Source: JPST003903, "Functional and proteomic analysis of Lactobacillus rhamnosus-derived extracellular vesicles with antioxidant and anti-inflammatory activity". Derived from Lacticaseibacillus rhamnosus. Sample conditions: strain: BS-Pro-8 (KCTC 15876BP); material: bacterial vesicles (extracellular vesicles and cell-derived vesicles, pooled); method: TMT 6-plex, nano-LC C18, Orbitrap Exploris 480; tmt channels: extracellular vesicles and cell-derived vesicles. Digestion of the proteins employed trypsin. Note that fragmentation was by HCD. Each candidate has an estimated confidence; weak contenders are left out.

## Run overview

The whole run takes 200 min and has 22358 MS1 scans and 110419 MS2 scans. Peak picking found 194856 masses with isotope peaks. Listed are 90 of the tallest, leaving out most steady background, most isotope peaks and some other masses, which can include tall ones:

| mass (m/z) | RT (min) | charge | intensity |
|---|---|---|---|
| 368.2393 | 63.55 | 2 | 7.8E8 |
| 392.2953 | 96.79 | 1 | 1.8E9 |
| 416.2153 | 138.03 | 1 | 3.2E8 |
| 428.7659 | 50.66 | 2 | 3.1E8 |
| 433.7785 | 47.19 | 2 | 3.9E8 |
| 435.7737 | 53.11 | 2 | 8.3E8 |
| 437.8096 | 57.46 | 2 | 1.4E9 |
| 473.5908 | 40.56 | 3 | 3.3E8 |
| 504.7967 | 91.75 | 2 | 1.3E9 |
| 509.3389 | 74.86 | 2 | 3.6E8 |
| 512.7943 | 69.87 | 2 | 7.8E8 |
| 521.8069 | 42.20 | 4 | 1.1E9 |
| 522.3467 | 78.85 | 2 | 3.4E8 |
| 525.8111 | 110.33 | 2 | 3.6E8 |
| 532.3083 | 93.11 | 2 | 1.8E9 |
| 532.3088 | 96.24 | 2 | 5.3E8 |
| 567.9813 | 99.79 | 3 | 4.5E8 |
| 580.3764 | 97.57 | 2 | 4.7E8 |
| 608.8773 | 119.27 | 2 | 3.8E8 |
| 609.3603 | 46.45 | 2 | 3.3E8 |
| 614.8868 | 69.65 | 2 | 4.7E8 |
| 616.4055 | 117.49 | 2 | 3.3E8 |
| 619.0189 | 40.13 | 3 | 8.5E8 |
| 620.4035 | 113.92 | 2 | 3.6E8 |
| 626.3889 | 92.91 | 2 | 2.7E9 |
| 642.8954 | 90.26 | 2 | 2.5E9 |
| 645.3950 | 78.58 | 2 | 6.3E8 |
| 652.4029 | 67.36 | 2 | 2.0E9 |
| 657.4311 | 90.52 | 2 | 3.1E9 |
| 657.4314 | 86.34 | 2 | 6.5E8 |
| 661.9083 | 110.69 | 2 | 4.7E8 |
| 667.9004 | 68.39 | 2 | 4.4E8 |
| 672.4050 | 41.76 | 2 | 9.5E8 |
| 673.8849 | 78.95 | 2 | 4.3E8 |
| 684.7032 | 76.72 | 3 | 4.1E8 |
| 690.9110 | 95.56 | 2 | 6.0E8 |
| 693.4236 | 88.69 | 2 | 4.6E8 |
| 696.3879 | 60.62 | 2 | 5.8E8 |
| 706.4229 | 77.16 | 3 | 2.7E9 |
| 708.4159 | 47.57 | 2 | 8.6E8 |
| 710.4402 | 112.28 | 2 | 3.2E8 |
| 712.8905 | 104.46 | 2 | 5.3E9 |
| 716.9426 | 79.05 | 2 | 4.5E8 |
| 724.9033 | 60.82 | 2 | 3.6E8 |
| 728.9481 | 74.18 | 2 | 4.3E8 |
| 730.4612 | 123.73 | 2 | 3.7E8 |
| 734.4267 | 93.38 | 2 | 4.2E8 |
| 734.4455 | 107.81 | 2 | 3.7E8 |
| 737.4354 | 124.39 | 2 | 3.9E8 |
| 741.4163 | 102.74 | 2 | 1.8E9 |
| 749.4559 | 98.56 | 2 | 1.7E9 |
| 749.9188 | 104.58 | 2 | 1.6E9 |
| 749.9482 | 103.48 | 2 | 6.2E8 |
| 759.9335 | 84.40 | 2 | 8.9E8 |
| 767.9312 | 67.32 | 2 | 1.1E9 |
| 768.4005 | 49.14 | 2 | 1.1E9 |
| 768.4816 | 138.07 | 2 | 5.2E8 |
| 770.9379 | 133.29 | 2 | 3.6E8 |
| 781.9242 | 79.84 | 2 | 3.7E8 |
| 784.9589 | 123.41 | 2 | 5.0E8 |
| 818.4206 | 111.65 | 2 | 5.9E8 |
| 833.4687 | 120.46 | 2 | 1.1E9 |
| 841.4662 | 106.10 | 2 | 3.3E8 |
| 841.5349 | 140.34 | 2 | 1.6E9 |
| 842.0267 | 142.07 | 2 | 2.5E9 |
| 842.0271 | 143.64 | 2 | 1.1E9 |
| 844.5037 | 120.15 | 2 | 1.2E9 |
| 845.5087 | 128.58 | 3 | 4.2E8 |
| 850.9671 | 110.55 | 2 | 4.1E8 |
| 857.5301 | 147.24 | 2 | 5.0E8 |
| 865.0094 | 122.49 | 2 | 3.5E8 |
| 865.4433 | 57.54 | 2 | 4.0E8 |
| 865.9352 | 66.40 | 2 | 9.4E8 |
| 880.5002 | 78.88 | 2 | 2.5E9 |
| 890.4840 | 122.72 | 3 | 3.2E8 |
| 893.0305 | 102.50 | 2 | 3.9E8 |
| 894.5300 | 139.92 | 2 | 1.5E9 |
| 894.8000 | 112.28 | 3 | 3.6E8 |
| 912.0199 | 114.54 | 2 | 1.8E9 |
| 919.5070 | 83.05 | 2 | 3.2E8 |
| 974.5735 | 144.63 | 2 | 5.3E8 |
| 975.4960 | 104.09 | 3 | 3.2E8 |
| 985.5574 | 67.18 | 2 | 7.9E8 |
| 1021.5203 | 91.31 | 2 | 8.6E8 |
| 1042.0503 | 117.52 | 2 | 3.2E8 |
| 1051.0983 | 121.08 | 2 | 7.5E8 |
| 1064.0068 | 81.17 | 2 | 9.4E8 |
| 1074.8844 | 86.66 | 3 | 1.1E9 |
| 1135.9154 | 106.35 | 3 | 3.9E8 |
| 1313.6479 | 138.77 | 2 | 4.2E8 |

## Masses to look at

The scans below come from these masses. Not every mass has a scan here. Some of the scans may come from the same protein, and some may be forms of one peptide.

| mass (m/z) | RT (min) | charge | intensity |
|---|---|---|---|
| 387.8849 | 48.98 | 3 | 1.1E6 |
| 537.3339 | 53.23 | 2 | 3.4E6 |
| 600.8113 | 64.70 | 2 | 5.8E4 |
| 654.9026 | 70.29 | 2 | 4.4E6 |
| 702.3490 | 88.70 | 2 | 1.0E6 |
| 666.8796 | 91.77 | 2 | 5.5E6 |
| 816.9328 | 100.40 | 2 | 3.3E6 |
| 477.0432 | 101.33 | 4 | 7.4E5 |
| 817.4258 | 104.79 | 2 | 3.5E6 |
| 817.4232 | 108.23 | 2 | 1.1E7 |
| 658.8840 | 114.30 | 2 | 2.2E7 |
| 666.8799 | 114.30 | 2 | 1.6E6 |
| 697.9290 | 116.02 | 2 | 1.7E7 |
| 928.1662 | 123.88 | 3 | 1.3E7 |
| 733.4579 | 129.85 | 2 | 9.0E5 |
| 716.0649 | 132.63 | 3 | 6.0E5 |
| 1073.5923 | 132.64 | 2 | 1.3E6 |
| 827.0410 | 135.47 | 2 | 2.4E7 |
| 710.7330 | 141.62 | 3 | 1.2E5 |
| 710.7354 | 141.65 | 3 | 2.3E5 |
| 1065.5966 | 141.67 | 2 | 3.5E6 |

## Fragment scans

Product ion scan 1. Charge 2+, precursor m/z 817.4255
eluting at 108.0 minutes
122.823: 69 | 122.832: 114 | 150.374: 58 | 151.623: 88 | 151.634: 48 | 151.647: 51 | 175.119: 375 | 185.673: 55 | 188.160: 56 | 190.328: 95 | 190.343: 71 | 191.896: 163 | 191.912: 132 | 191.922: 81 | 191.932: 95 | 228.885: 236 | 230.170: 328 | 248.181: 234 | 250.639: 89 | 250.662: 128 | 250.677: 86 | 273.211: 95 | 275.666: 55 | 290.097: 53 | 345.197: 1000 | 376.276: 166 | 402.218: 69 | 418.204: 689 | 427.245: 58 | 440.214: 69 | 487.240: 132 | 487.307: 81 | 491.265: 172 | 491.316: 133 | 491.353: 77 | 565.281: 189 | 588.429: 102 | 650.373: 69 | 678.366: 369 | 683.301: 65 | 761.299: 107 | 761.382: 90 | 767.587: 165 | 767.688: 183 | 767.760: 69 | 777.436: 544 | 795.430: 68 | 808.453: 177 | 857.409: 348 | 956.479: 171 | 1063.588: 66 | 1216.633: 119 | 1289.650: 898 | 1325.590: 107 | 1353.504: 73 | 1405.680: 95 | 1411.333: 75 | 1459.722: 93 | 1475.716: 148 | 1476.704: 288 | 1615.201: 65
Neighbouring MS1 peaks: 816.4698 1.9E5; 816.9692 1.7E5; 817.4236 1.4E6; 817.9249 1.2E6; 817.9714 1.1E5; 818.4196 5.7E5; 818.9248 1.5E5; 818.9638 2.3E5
Explained peaks: y(1) +R at 175.119, y(4) +AGD at 418.204, y(9) at 857.409, y(10) +V at 956.479, y(13) +GYI at 1289.650, b(1) +[TMT6plex]-N[Deamidated] at 345.197, b(2) +G at 402.218, b(3) +Y at 565.281, b(4) +I at 678.366, b(5) +V at 777.436, b(10) at 1216.633, b(13) +AGD at 1459.722, a(4) at 650.373, internal PGLGD at 440.214, tag ion at 230.170
Matches: {"[TMT6plex]-N[Deamidated]GYIVPGLGDAGDR": 0.99}

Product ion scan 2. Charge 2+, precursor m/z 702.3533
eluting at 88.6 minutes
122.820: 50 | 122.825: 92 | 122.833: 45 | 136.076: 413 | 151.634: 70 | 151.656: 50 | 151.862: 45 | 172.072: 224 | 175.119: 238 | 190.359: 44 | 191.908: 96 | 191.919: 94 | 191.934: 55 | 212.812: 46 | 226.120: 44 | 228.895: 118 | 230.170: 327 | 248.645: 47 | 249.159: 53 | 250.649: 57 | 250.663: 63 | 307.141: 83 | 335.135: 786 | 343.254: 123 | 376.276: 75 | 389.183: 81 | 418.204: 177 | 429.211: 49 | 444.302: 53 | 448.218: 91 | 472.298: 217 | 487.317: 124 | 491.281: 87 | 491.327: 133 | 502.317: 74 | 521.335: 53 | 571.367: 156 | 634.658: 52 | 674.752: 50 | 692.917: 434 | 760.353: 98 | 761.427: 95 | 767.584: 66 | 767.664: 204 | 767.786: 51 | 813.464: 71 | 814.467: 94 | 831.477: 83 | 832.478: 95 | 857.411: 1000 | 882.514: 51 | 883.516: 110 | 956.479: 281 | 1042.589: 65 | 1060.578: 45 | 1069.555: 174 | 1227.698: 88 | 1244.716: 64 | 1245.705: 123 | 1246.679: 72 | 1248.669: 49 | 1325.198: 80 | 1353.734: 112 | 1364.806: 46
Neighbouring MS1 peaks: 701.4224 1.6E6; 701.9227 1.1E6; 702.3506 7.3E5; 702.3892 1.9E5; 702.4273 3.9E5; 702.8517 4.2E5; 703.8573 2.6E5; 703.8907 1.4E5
Against scan 1, this peptide measures about 230.14 Da lighter. Recurring here: scan 1's y(1), y(4), y(9) and y(10). Moved by the same mass: scan 1's b(2) to 172.072, b(3) to 335.135, b(4) to 448.218.
Explained peaks: y(1) +R at 175.119, y(4) +AGD at 418.204, y(8) at 760.353, y(9) +P at 857.411, y(9) 2+ at 429.211, y(10) +V at 956.479, y(11) +I at 1069.555, b(2) +NG at 172.072, b(3) +Y at 335.135, b(4) +I at 448.218, a(3) at 307.141, immonium Y at 136.076
Matches: {"NGYIVPGLGDAGDR": 0.99}

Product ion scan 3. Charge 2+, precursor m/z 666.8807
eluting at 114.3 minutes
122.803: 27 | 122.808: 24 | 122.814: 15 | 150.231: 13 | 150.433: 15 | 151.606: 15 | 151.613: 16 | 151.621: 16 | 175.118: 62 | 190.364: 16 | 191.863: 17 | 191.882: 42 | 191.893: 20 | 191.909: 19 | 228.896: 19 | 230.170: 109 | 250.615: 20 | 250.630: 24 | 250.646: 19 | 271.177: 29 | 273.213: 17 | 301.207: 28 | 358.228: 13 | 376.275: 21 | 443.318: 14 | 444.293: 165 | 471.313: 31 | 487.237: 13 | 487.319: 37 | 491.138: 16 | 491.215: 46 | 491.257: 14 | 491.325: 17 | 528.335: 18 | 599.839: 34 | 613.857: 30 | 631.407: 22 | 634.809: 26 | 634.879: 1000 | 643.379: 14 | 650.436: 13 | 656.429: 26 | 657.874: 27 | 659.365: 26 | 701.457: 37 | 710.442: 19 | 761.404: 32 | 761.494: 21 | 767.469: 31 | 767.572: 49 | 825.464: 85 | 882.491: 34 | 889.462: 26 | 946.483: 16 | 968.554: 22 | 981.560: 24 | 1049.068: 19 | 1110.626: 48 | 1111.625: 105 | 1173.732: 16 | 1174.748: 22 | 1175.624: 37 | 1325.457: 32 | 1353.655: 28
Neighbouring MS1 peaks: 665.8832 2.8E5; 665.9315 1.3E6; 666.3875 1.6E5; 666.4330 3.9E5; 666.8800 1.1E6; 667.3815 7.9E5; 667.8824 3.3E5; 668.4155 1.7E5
Explained peaks: y(1) +R at 175.118, y(4) +GVL at 444.293, b(1) +[TMT6plex]-A at 301.207, b(2) +G at 358.228, b(3) +L at 471.313, b(4) +G at 528.335, b(7) +M[Oxidation]VD at 889.462, b(8) +G at 946.483, y(2)-NH3 at 271.177, y(10)-CH4SO at 968.554, b(6)-CH4SO at 710.442, b(7)-CH4SO at 825.464, b(8)-CH4SO at 882.491, b(9)-CH4SO at 981.560, a(1) at 273.213, a(3) at 443.318, p-CH4SO 2+ at 634.879, p-H2O 2+ at 657.874, tag ion at 230.170
Matches: {"[TMT6plex]-AGLGM[Oxidation]VDGVLR": 0.99}

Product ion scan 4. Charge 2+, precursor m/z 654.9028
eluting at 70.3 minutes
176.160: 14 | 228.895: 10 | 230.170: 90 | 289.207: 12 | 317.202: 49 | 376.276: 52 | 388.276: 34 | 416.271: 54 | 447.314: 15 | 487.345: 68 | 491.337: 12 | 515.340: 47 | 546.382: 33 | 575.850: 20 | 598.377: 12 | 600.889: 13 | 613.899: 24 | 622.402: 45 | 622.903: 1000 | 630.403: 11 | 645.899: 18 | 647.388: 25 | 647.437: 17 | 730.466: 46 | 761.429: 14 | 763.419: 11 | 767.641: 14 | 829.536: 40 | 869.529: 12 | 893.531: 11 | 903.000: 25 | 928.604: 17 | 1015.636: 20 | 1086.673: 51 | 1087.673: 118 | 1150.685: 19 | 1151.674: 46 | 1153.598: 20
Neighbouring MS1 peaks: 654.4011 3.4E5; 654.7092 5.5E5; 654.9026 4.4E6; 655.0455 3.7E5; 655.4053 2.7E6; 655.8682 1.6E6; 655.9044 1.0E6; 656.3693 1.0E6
Explained peaks: y(1) +K[TMT6plex] at 376.276, y(3) +GL at 546.382, y(6) +VM[Oxidation]T at 893.531, b(1) +[TMT6plex]-S at 317.202, b(2) +V at 416.271, b(3) +V at 515.340, b(5) +M[Oxidation]T at 763.419, y(4)-NH3 at 630.403, y(5)-CH4SO at 730.466, y(6)-CH4SO at 829.536, y(7)-CH4SO at 928.604, b(4)-CH4SO at 598.377, b(7)-CH4SO at 869.529, a(1) at 289.207, a(2) at 388.276, a(3) at 487.345, p-CH4SO 2+ at 622.903, p-H2O 2+ at 645.899, tag ion at 230.170
Matches: {"[TMT6plex]-SVVM[Oxidation]TGLK[TMT6plex]": 0.99}

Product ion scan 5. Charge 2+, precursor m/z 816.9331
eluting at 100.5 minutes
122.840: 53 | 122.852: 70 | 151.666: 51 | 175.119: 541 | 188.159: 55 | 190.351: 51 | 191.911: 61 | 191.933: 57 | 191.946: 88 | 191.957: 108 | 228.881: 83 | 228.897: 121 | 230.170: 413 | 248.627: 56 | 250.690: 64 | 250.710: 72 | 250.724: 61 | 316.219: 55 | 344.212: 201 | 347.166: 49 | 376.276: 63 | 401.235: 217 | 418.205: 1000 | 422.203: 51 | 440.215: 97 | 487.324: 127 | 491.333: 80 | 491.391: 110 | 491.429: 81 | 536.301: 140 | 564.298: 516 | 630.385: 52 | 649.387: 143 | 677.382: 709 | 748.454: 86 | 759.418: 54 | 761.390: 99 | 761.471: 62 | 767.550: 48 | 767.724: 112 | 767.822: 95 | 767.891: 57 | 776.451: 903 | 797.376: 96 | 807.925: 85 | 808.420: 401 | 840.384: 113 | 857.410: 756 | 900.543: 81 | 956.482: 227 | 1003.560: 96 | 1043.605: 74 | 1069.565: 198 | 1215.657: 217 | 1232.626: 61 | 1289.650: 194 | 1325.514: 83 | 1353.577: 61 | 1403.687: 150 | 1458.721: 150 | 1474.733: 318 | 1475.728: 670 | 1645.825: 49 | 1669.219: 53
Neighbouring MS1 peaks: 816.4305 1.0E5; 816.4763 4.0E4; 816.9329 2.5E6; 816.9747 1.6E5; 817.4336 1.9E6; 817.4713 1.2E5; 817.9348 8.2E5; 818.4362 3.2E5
Against scan 2, the neutral mass is about 229.16 Da heavier. Recurring here: that scan's y(1), y(4), y(9), y(10) and y(11). Shifted by that mass: scan 2's b(2) to 401.235, b(3) to 564.298, b(4) to 677.382.
Explained peaks: y(1) +R at 175.119, y(3) +GD at 347.166, y(4) +A at 418.205, y(9) at 857.410, y(10) +V at 956.482, y(11) +I at 1069.565, y(12) +Y at 1232.626, y(13) +G at 1289.650, b(1) +[TMT6plex]-N at 344.212, b(2) +G at 401.235, b(3) +Y at 564.298, b(4) +I at 677.382, b(5) +V at 776.451, b(8) +PGL at 1043.605, b(10) +GD at 1215.657, y(9)-NH3 at 840.384, b(5)-NH3 at 759.418, a(1) at 316.219, a(3) at 536.301, a(4) at 649.387, a(5) at 748.454, p-H2O 2+ at 807.925, p-NH3 2+ at 808.420, internal PGLGD at 440.215, tag ion at 230.170
Matches: {"[TMT6plex]-NGYIVPGLGDAGDR": 0.99}

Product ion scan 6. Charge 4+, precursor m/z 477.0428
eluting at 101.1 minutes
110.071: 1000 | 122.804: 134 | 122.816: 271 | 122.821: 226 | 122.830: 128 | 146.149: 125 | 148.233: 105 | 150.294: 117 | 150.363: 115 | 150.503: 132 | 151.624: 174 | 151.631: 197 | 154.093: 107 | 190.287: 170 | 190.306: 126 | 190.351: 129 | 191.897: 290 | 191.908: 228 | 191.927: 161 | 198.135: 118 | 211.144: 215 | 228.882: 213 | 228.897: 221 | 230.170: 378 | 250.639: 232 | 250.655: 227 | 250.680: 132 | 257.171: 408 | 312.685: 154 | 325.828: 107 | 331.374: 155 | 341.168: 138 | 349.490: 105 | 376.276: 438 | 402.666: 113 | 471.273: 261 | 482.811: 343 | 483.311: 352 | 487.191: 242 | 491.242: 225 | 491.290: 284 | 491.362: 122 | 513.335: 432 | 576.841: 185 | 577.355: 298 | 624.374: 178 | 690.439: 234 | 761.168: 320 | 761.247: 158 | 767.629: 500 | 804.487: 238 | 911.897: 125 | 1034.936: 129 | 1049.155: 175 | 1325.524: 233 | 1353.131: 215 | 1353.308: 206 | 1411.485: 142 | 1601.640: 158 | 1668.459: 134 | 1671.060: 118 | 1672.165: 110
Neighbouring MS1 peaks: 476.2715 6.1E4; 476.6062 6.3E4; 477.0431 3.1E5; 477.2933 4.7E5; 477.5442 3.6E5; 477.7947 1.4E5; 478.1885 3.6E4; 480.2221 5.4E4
Explained peaks: y(1) +K[TMT6plex] at 376.276, y(2) +H at 513.335, y(2) 2+ at 257.171, y(6) 2+ at 482.811, b(3) +[TMT6plex]-FTV at 577.355, b(4) +L at 690.439, b(5) +N at 804.487, b(6) 2+ +H at 471.273, y(3)-NH3 2+ at 312.685, immonium H at 110.071, tag ion at 230.170, y(6) 2+ isotope at 483.311
Matches: {"[TMT6plex]-FTVLNHPLIQHK[TMT6plex]": 0.99}

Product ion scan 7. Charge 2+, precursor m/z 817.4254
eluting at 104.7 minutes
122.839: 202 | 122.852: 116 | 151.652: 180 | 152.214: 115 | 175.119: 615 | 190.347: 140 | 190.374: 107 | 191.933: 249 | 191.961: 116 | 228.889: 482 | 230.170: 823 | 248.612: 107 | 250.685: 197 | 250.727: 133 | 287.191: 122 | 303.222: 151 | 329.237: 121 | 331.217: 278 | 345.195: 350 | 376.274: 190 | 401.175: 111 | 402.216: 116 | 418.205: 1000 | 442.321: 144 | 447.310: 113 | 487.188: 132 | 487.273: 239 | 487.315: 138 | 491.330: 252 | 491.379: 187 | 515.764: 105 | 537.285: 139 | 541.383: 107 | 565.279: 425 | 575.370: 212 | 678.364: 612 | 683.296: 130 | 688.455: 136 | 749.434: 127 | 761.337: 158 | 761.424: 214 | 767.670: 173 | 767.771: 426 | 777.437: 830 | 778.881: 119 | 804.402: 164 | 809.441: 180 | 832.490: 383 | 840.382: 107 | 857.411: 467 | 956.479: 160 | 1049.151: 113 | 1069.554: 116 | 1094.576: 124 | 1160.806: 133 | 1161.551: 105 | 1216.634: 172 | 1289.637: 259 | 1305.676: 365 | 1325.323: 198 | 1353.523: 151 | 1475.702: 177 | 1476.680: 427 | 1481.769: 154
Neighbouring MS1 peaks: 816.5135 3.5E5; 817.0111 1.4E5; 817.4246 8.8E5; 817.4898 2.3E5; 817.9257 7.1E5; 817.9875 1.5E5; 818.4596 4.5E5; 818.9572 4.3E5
Same precursor as scan 1, but 3 min earlier. The peaks in common include that scan's b(4), b(5), b(10), y(1), y(4), y(9), y(10) and y(13).
Explained peaks: y(1) +R at 175.119, y(4) +AGD at 418.205, y(9) at 857.411, y(10) +V at 956.479, y(11) +I at 1069.554, y(13) +GY at 1289.637, b(1) +[TMT6plex]-N[Deamidated] at 345.195, b(2) +G at 402.216, b(3) +Y at 565.279, b(4) +I at 678.364, b(5) +V at 777.437, b(10) at 1216.634, y(4)-NH3 at 401.175, y(9)-NH3 at 840.382, a(3) at 537.285, a(5) at 749.434, tag ion at 230.170
Matches: {"[TMT6plex]-N[Deamidated]GYIVPGLGDAGDR": 0.99}

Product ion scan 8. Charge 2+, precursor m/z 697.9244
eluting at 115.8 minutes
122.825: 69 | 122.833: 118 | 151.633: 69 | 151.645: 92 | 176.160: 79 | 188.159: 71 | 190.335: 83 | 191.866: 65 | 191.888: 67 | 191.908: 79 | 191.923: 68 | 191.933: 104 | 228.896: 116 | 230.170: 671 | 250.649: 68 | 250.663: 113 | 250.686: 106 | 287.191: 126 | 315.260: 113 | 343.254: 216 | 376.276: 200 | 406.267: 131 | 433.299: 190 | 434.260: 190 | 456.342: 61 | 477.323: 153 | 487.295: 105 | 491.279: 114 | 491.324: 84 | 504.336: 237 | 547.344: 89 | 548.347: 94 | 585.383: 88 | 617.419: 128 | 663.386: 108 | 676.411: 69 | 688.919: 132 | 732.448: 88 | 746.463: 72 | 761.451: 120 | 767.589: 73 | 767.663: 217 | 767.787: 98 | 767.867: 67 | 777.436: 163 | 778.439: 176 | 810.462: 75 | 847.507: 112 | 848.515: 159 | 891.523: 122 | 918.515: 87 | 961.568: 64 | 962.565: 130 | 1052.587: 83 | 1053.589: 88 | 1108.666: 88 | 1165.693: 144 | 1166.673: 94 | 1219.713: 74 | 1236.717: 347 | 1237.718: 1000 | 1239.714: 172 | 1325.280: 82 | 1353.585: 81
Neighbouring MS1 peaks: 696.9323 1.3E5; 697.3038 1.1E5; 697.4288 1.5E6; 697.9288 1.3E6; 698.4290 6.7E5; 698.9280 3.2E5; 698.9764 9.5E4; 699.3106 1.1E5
Explained peaks: y(1) +K[TMT6plex] at 376.276, y(2) +G at 433.299, y(3) +A at 504.336, y(4) +I at 617.419, y(5) +E at 746.463, y(6) +T at 847.507, b(1) +[TMT6plex]-G at 287.191, b(2) +F at 434.260, b(3) +I at 547.344, b(5) +TE at 777.436, a(2) at 406.267, p-NH3 2+ at 688.919, tag ion at 230.170, b(3) isotope at 548.347, b(5) isotope at 778.439, y(6) isotope at 848.515
Matches: {"[TMT6plex]-GFITEIAGK[TMT6plex] as its M+1 isotope": 0.90}

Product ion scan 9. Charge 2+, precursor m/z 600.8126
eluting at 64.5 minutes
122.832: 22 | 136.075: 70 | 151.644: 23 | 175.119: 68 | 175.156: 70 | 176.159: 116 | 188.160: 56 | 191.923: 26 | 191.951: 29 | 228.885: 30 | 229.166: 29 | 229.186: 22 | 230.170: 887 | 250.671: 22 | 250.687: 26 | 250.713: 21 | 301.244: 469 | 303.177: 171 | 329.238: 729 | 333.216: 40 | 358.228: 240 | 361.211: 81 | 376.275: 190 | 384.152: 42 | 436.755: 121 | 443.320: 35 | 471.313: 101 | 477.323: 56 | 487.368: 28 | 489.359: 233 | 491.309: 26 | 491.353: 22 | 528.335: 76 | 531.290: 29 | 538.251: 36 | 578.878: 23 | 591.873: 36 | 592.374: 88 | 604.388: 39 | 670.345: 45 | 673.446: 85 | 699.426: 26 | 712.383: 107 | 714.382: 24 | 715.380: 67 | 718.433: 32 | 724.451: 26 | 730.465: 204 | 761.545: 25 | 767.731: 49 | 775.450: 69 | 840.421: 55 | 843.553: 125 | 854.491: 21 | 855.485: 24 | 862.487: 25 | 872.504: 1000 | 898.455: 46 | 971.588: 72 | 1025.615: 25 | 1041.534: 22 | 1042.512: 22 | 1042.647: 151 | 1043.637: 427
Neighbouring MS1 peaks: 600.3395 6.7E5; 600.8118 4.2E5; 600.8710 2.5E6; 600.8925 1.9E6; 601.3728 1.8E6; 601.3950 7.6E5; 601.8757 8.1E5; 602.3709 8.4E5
Explained peaks: y(1) +R at 175.119, y(2) +Q at 303.177, y(4) +ID at 531.290, y(7) +PPD at 840.421, b(1) +[TMT6plex]-M at 361.211, b(4) +PPD at 670.345, b(6) +ID at 898.455, a(1) at 333.216, tag ion at 230.170
Matches: {"[TMT6plex]-MPPDIDQR": 0.35}

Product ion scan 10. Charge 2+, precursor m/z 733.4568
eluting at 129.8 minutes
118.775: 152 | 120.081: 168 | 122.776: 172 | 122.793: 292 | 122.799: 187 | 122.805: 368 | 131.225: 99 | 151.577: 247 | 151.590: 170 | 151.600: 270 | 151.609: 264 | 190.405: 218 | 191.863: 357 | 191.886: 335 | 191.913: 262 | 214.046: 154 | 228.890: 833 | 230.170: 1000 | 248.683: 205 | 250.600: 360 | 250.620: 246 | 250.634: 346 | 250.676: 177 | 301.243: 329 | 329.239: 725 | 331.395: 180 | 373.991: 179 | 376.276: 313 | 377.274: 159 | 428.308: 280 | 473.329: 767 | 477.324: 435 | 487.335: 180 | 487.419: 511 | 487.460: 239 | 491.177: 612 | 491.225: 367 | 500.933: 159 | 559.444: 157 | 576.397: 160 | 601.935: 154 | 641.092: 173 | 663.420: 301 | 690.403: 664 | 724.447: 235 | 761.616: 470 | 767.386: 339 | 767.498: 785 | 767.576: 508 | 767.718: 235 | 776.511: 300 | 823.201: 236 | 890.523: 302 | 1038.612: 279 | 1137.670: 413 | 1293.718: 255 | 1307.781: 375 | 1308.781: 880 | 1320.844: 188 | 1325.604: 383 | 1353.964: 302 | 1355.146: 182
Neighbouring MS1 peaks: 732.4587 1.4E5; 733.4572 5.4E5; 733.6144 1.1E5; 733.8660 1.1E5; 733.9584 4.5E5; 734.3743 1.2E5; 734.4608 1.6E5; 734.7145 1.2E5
Explained peaks: y(1) +K[TMT6plex] at 376.276, y(2) +T at 477.324, y(3) +V at 576.397, y(4) +S at 663.420, y(5) +L at 776.511, y(7) +FD at 1038.612, y(8) +V at 1137.670, b(1) +[TMT6plex]-V at 329.239, b(2) +V at 428.308, b(4) +FD at 690.403, b(6) +LS at 890.523, a(1) at 301.243, p-H2O 2+ at 724.447, immonium F at 120.081, tag ion at 230.170
Matches: {"[TMT6plex]-VVFDLSVTK[TMT6plex]": 0.99}

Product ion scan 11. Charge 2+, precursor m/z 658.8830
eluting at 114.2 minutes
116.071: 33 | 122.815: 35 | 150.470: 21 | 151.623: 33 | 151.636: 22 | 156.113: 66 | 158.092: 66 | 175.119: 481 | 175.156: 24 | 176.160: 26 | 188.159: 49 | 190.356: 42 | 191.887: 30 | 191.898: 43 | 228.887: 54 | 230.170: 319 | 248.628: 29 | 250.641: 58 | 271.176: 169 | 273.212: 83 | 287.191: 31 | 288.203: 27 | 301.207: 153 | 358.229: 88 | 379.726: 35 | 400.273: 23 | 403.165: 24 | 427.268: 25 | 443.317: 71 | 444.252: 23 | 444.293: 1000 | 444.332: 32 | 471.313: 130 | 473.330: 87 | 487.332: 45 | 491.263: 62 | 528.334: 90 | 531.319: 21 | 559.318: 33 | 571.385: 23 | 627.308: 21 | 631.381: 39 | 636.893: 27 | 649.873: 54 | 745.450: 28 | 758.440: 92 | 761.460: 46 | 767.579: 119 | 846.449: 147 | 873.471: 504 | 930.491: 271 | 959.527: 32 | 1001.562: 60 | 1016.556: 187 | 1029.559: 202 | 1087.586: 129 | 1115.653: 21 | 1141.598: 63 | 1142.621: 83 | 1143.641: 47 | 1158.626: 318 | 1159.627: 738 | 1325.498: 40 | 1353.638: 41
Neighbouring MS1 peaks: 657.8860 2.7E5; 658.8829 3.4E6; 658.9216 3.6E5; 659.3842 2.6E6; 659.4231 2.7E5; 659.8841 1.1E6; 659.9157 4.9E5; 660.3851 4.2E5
Compared with scan 3, this peptide measures about 16.00 Da lighter. Recurring here: scan 3's b(1), b(2), b(3), b(4), y(1) and y(4). Moved by the same mass: that scan's b(7) to 873.471, b(8) to 930.491.
Explained peaks: y(1) +R at 175.119, y(2) +L at 288.203, y(4) +GV at 444.293, y(5) +D at 559.318, y(8) +GMV at 846.449, y(9) +L at 959.527, y(10) +G at 1016.556, b(1) +[TMT6plex]-A at 301.207, b(2) +G at 358.229, b(3) +L at 471.313, b(4) +G at 528.334, b(6) +MV at 758.440, b(7) +D at 873.471, b(8) +G at 930.491, b(9) +V at 1029.559, y(1)-NH3 at 158.092, y(2)-NH3 at 271.176, y(4)-NH3 at 427.268, a(1) at 273.212, a(3) at 443.317, a(9) at 1001.562, p-H2O 2+ at 649.873, internal GMVD at 403.165, tag ion at 230.170
Matches: {"[TMT6plex]-AGLGMVDGVLR": 0.99}

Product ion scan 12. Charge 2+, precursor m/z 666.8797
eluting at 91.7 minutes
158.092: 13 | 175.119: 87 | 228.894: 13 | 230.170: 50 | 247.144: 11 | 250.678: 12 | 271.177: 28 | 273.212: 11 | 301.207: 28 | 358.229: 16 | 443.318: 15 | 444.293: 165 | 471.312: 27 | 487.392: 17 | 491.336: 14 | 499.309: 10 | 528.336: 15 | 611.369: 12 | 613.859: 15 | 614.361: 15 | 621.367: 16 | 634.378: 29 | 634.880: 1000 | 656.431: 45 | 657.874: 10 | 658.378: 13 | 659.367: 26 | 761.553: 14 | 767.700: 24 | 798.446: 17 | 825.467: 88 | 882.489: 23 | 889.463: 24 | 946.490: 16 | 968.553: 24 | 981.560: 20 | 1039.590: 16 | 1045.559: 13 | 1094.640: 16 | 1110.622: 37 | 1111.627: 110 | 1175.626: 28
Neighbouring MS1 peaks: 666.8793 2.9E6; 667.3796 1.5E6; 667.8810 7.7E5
The same precursor as scan 3, but 23 min earlier. Recurring here: scan 3's b(1), b(2), b(3), b(4), b(7), b(8), y(1) and y(4).
Explained peaks: y(1) +R at 175.119, y(4) +GVL at 444.293, b(1) +[TMT6plex]-A at 301.207, b(2) +G at 358.229, b(3) +L at 471.312, b(4) +G at 528.336, b(7) +M[Oxidation]VD at 889.463, b(8) +G at 946.490, b(9) +V at 1045.559, y(1)-NH3 at 158.092, y(2)-NH3 at 271.177, y(8)-CH4SO at 798.446, y(10)-CH4SO at 968.553, b(5)-CH4SO at 611.369, b(7)-CH4SO at 825.467, b(8)-CH4SO at 882.489, b(9)-CH4SO at 981.560, b(10)-CH4SO at 1094.640, a(1) at 273.212, a(3) at 443.318, p-CH4SO 2+ at 634.880, p-H2O 2+ at 657.874, tag ion at 230.170, p-H2O 2+ isotope at 658.378
Matches: {"[TMT6plex]-AGLGM[Oxidation]VDGVLR": 0.99}

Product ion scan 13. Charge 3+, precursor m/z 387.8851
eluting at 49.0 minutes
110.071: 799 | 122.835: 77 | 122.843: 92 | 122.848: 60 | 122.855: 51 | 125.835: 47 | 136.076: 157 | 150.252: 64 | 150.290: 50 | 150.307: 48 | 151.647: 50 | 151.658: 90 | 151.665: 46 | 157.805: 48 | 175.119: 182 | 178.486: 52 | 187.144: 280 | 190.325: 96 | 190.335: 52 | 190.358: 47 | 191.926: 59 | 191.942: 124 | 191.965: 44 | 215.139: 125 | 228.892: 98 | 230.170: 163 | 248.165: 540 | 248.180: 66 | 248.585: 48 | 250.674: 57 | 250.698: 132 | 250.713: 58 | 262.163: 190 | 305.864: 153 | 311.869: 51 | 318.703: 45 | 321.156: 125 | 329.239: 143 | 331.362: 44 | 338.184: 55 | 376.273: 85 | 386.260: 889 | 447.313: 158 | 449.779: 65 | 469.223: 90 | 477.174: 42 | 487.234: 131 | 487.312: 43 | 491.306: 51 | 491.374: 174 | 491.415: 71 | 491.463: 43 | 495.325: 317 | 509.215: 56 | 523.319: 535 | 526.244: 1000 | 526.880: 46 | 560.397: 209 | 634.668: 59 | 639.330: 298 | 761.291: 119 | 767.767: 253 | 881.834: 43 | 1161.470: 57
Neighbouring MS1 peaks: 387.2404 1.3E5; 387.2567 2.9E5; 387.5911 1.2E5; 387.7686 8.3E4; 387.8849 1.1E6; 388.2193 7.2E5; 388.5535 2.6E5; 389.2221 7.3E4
Explained peaks: y(1) +R at 175.119, y(2) +Y at 338.184, y(3) +M at 469.223, y(4) +G at 526.244, y(5) +I at 639.330, b(1) +[TMT6plex]-V at 329.239, b(2) +G at 386.260, b(3) +H at 523.319, b(3) 2+ at 262.163, b(4) 2+ +I at 318.703, y(2)-NH3 at 321.156, y(4)-NH3 at 509.215, a(3) at 495.325, immonium H at 110.071, immonium Y at 136.076, tag ion at 230.170
Matches: {"[TMT6plex]-VGHIGMYR": 0.99}

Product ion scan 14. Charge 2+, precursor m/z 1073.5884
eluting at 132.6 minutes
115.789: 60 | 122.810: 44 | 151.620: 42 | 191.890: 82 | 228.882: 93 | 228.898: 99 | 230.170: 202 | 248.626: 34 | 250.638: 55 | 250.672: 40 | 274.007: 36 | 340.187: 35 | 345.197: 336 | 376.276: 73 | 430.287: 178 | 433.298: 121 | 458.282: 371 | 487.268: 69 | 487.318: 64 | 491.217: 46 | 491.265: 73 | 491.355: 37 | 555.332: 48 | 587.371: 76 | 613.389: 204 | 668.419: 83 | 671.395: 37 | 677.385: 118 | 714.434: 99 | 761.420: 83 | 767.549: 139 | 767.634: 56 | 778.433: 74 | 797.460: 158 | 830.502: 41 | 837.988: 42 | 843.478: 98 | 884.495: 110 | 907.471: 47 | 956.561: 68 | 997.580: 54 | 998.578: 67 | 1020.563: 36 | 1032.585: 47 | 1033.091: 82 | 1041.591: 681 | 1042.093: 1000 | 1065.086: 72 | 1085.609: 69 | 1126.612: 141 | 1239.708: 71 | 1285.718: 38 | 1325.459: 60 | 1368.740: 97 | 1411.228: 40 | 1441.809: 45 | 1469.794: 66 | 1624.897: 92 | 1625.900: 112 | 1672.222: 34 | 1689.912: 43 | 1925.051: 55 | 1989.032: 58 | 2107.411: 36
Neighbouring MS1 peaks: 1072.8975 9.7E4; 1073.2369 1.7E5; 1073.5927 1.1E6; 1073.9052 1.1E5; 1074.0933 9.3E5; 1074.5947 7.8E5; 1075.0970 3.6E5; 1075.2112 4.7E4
Explained peaks: y(1) +K[TMT6plex] at 376.276, y(2) +G at 433.298, y(4) +PM[Oxidation] at 677.385, y(5) +T at 778.433, y(6) +E at 907.471, y(7) +I at 1020.563, b(1) +[TMT6plex]-D at 345.197, b(2) +L at 458.282, b(3) +P at 555.332, b(4) +L at 668.419, b(5) +E at 797.460, b(6) +S at 884.495, b(7) +I at 997.580, b(8) +E at 1126.612, b(9) +I at 1239.708, b(10) +E at 1368.740, b(11) +T at 1469.794, y(4)-CH4SO at 613.389, y(5)-CH4SO at 714.434, y(6)-CH4SO at 843.478, y(7)-CH4SO at 956.561, y(8)-CH4SO at 1085.609, y(10)-CH4SO at 1285.718, y(13)-CH4SO at 1624.897, a(2) at 430.287, a(11) at 1441.809, p-CH4SO 2+ at 1041.591, p-NH3 2+ at 1065.086, internal PLE at 340.187, tag ion at 230.170, b(7) isotope at 998.578, p-CH4SO 2+ isotope at 1042.093, y(13)-CH4SO isotope at 1625.900
Matches: {"[TMT6plex]-DLPLESIEIETPM[Oxidation]GK[TMT6plex]": 0.99}

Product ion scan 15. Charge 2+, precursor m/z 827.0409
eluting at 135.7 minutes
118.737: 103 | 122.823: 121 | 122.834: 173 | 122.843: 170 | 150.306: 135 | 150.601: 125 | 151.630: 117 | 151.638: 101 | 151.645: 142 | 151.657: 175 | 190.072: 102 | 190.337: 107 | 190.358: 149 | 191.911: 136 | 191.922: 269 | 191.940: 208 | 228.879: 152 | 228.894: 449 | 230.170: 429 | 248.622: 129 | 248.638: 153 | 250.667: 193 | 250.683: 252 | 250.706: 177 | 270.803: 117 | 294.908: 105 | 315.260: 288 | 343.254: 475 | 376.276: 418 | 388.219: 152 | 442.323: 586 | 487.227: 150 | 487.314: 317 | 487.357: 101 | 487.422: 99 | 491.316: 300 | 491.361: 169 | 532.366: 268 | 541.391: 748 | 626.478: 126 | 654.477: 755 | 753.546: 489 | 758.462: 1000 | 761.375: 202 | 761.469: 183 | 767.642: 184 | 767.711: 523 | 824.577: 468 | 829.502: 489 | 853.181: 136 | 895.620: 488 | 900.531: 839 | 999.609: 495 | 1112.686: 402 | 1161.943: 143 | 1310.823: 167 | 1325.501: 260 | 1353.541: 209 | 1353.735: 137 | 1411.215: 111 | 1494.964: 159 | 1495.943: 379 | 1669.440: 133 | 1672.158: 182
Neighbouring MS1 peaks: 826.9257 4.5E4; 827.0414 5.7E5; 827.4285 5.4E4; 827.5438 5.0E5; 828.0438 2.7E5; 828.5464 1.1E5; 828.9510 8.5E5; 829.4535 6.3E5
Explained peaks: y(1) +K[TMT6plex] at 376.276, y(3) +GV at 532.366, y(5) +PE at 758.462, y(6) +A at 829.502, y(7) +A at 900.531, y(8) +V at 999.609, y(9) +L at 1112.686, y(11) +VV at 1310.823, b(1) +[TMT6plex]-L at 343.254, b(2) +V at 442.323, b(3) +V at 541.391, b(4) +L at 654.477, b(5) +V at 753.546, b(6) +A at 824.577, b(7) +A at 895.620, a(1) at 315.260, a(4) at 626.478, tag ion at 230.170
Matches: {"[TMT6plex]-LVVLVAAPEGVK[TMT6plex]": 0.99}

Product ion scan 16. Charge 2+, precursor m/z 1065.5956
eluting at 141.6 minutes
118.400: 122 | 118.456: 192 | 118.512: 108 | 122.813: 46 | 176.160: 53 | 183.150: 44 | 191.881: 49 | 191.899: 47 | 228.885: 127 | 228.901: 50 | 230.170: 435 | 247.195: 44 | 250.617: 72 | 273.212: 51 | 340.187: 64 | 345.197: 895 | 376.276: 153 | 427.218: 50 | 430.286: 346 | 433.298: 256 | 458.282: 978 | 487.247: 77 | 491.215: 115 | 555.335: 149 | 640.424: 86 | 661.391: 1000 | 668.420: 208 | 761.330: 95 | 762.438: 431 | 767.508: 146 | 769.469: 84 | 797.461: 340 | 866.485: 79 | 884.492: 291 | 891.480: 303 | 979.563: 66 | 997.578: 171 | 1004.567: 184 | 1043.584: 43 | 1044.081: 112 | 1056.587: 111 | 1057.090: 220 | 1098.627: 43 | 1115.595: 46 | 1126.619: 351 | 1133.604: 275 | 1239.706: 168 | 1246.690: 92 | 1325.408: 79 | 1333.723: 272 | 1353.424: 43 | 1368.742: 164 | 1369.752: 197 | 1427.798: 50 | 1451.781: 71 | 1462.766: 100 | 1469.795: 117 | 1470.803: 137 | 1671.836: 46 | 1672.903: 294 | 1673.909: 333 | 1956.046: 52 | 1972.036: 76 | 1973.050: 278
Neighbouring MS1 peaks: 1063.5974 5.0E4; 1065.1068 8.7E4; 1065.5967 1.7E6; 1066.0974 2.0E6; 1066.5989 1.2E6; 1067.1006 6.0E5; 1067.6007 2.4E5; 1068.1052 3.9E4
Against scan 14, the neutral mass is about 15.99 Da lighter. Recurring here: that scan's b(6), b(7), b(8), b(9), b(10), b(11), y(1) and y(2). Shifted by that mass: scan 14's y(4) to 661.391, y(5) to 762.438, y(6) to 891.480, y(7) to 1004.567.
Explained peaks: y(1) +K[TMT6plex] at 376.276, y(2) +G at 433.298, y(4) +PM at 661.391, y(5) +T at 762.438, y(6) +E at 891.480, y(7) +I at 1004.567, y(8) +E at 1133.604, y(9) +I at 1246.690, y(10) +S at 1333.723, y(11) +E at 1462.766, y(13) +PL at 1672.903, b(1) +[TMT6plex]-D at 345.197, b(2) +L at 458.282, b(3) +P at 555.335, b(4) +L at 668.420, b(5) +E at 797.461, b(6) +S at 884.492, b(7) +I at 997.578, b(8) +E at 1126.619, b(9) +I at 1239.706, b(10) +E at 1368.742, b(11) +T at 1469.795, y(8)-H2O at 1115.595, b(6)-H2O at 866.485, b(7)-H2O at 979.563, b(11)-H2O at 1451.781, a(2) at 430.286, a(4) at 640.424, a(5) at 769.469, a(8) at 1098.627, p-H2O 2+ at 1056.587, internal PLE at 340.187, internal PLES at 427.218, tag ion at 230.170, p-H2O 2+ isotope at 1057.090, b(10) isotope at 1369.752, b(11) isotope at 1470.803, y(13) isotope at 1673.909
Matches: {"[TMT6plex]-DLPLESIEIETPMGK[TMT6plex]": 0.99}

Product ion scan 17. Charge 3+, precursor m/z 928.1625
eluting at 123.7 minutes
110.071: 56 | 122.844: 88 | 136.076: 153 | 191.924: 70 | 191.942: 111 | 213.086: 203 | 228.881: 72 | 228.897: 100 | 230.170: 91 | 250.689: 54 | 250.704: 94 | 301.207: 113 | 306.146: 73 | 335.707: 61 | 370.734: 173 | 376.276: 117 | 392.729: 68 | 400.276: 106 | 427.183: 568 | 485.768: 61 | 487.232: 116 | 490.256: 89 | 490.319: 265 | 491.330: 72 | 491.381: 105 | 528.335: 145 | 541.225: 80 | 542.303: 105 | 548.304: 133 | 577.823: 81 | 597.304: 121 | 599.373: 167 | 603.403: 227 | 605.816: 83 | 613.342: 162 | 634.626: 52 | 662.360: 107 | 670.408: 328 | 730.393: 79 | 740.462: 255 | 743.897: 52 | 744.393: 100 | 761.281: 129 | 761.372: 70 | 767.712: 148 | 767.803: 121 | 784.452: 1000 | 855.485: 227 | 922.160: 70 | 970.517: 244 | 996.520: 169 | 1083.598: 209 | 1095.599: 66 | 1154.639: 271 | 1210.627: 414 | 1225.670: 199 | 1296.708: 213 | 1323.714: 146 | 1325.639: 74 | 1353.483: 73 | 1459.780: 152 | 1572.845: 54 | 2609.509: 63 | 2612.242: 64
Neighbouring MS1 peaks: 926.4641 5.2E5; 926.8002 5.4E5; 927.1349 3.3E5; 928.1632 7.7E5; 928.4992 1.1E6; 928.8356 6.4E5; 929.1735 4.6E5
Explained peaks: y(1) +K[TMT6plex] at 376.276, y(2) +N at 490.319, y(3) +L at 603.403, y(4) +H at 740.462, y(4) 2+ at 370.734, y(5) +D at 855.485, y(6) +D at 970.517, y(7) +L at 1083.598, y(7) 2+ at 542.303, y(8) +A at 1154.639, y(8) 2+ at 577.823, y(9) +A at 1225.670, y(9) 2+ at 613.342, y(10) +A at 1296.708, y(11) +Y at 1459.780, y(11) 2+ at 730.393, y(12) +I at 1572.845, b(1) +[TMT6plex]-A at 301.207, b(2) +V at 400.276, b(3) +Q at 528.335, b(4) +A at 599.373, b(5) +A at 670.408, b(6) +N at 784.452, b(9) +PDV at 1095.599, b(10) +D at 1210.627, b(11) +I at 1323.714, p-H2O 3+ at 922.160, internal PD at 213.086, internal YAA at 306.146, internal PDVD at 427.183, immonium H at 110.071, immonium Y at 136.076, tag ion at 230.170
Matches: {"[TMT6plex]-AVQAANPDVDIYAAALDDHLNK[TMT6plex]": 0.99}

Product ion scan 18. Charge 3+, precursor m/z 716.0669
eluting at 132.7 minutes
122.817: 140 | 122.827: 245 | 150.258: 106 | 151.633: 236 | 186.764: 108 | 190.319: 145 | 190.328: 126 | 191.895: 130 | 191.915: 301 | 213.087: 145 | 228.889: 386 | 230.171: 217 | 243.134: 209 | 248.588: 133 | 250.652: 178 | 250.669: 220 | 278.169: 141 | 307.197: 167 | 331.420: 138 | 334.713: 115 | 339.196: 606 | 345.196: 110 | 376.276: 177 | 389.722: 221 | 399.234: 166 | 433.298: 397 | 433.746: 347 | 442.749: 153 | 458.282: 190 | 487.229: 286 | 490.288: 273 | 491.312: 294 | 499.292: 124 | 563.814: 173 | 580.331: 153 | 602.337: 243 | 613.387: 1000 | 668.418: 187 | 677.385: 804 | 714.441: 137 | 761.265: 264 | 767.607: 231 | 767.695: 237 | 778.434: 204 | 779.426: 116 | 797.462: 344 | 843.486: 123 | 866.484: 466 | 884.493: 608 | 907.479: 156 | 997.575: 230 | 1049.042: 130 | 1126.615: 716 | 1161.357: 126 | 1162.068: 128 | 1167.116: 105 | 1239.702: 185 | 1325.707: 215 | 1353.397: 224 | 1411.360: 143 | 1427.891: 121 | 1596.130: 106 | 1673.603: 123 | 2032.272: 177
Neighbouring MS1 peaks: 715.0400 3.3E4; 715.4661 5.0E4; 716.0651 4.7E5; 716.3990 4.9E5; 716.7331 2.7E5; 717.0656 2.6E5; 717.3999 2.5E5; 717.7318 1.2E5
The same neutral mass as scan 14, at another charge and at about the same time. Shared peaks include scan 14's b(7), b(8), b(9), y(1), y(2), y(4), y(5) and y(6).
Explained peaks: y(1) +K[TMT6plex] at 376.276, y(2) +G at 433.298, y(3) +M[Oxidation] at 580.331, y(4) +P at 677.385, y(4) 2+ at 339.196, y(5) +T at 778.434, y(5) 2+ at 389.722, y(6) +E at 907.479, b(1) +[TMT6plex]-D at 345.196, b(2) +L at 458.282, b(4) +PL at 668.418, b(5) +E at 797.462, b(6) +S at 884.493, b(7) +I at 997.575, b(8) +E at 1126.615, b(9) +I at 1239.702, y(4)-CH4SO at 613.387, y(4)-CH4SO 2+ at 307.197, b(6)-H2O at 866.484, tag ion at 230.171
Matches: {"[TMT6plex]-DLPLESIEIETPM[Oxidation]GK[TMT6plex]": 0.99}

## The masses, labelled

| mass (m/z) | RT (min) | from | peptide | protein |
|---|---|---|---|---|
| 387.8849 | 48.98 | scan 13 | [TMT6plex]-VGHIGMYR | upp |
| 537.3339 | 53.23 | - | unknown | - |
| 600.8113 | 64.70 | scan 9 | [TMT6plex]-MPPDIDQR (only a guess) | upp, if the peptide is right |
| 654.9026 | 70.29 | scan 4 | [TMT6plex]-SVVM[Oxidation]TGLK[TMT6plex] | DUF4430 domain-containing protein (A0AAP8IZ84) |
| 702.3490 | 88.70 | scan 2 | NGYIVPGLGDAGDR | upp |
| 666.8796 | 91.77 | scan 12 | [TMT6plex]-AGLGM[Oxidation]VDGVLR | upp |
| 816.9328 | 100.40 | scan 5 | [TMT6plex]-NGYIVPGLGDAGDR | upp |
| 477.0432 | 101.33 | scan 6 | [TMT6plex]-FTVLNHPLIQHK[TMT6plex] | upp |
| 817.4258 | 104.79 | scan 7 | [TMT6plex]-N[Deamidated]GYIVPGLGDAGDR | upp |
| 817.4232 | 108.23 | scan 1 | [TMT6plex]-N[Deamidated]GYIVPGLGDAGDR | upp |
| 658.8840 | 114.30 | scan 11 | [TMT6plex]-AGLGMVDGVLR | upp |
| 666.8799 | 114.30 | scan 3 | [TMT6plex]-AGLGM[Oxidation]VDGVLR | upp |
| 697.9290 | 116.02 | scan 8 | [TMT6plex]-GFITEIAGK[TMT6plex] as its M+1 isotope | DUF4430 domain-containing protein (A0AAP8IZ84) |
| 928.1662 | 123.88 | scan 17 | [TMT6plex]-AVQAANPDVDIYAAALDDHLNK[TMT6plex] | upp |
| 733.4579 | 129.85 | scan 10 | [TMT6plex]-VVFDLSVTK[TMT6plex] | DUF4430 domain-containing protein (A0AAP8IZ84) |
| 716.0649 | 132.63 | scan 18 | [TMT6plex]-DLPLESIEIETPM[Oxidation]GK[TMT6plex] | upp |
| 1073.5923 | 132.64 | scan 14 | [TMT6plex]-DLPLESIEIETPM[Oxidation]GK[TMT6plex] | upp |
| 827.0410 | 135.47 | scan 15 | [TMT6plex]-LVVLVAAPEGVK[TMT6plex] | upp |
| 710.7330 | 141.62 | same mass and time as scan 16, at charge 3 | [TMT6plex]-DLPLESIEIETPMGK[TMT6plex] | upp |
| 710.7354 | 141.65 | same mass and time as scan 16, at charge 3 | [TMT6plex]-DLPLESIEIETPMGK[TMT6plex] | upp |
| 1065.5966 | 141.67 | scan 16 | [TMT6plex]-DLPLESIEIETPMGK[TMT6plex] | upp |

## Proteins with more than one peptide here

- Scans 1, 2, 3, 5, 6, 7, 11, 12, 13, 14, 15, 16, 17 and 18: 7 peptides of Uracil phosphoribosyltransferase (upp, A0A508Z891). These scans cover residues 4-15, 47-61, 80-90, 97-104 and 157-204 of its 209 residues. Scan 9 may belong here too.
- Scans 4, 8 and 10: 3 peptides of DUF4430 domain-containing protein (CYJ91_13835, A0AAP8IZ84). These scans cover residues 63-70, 80-88 and 122-130 of its 130 residues.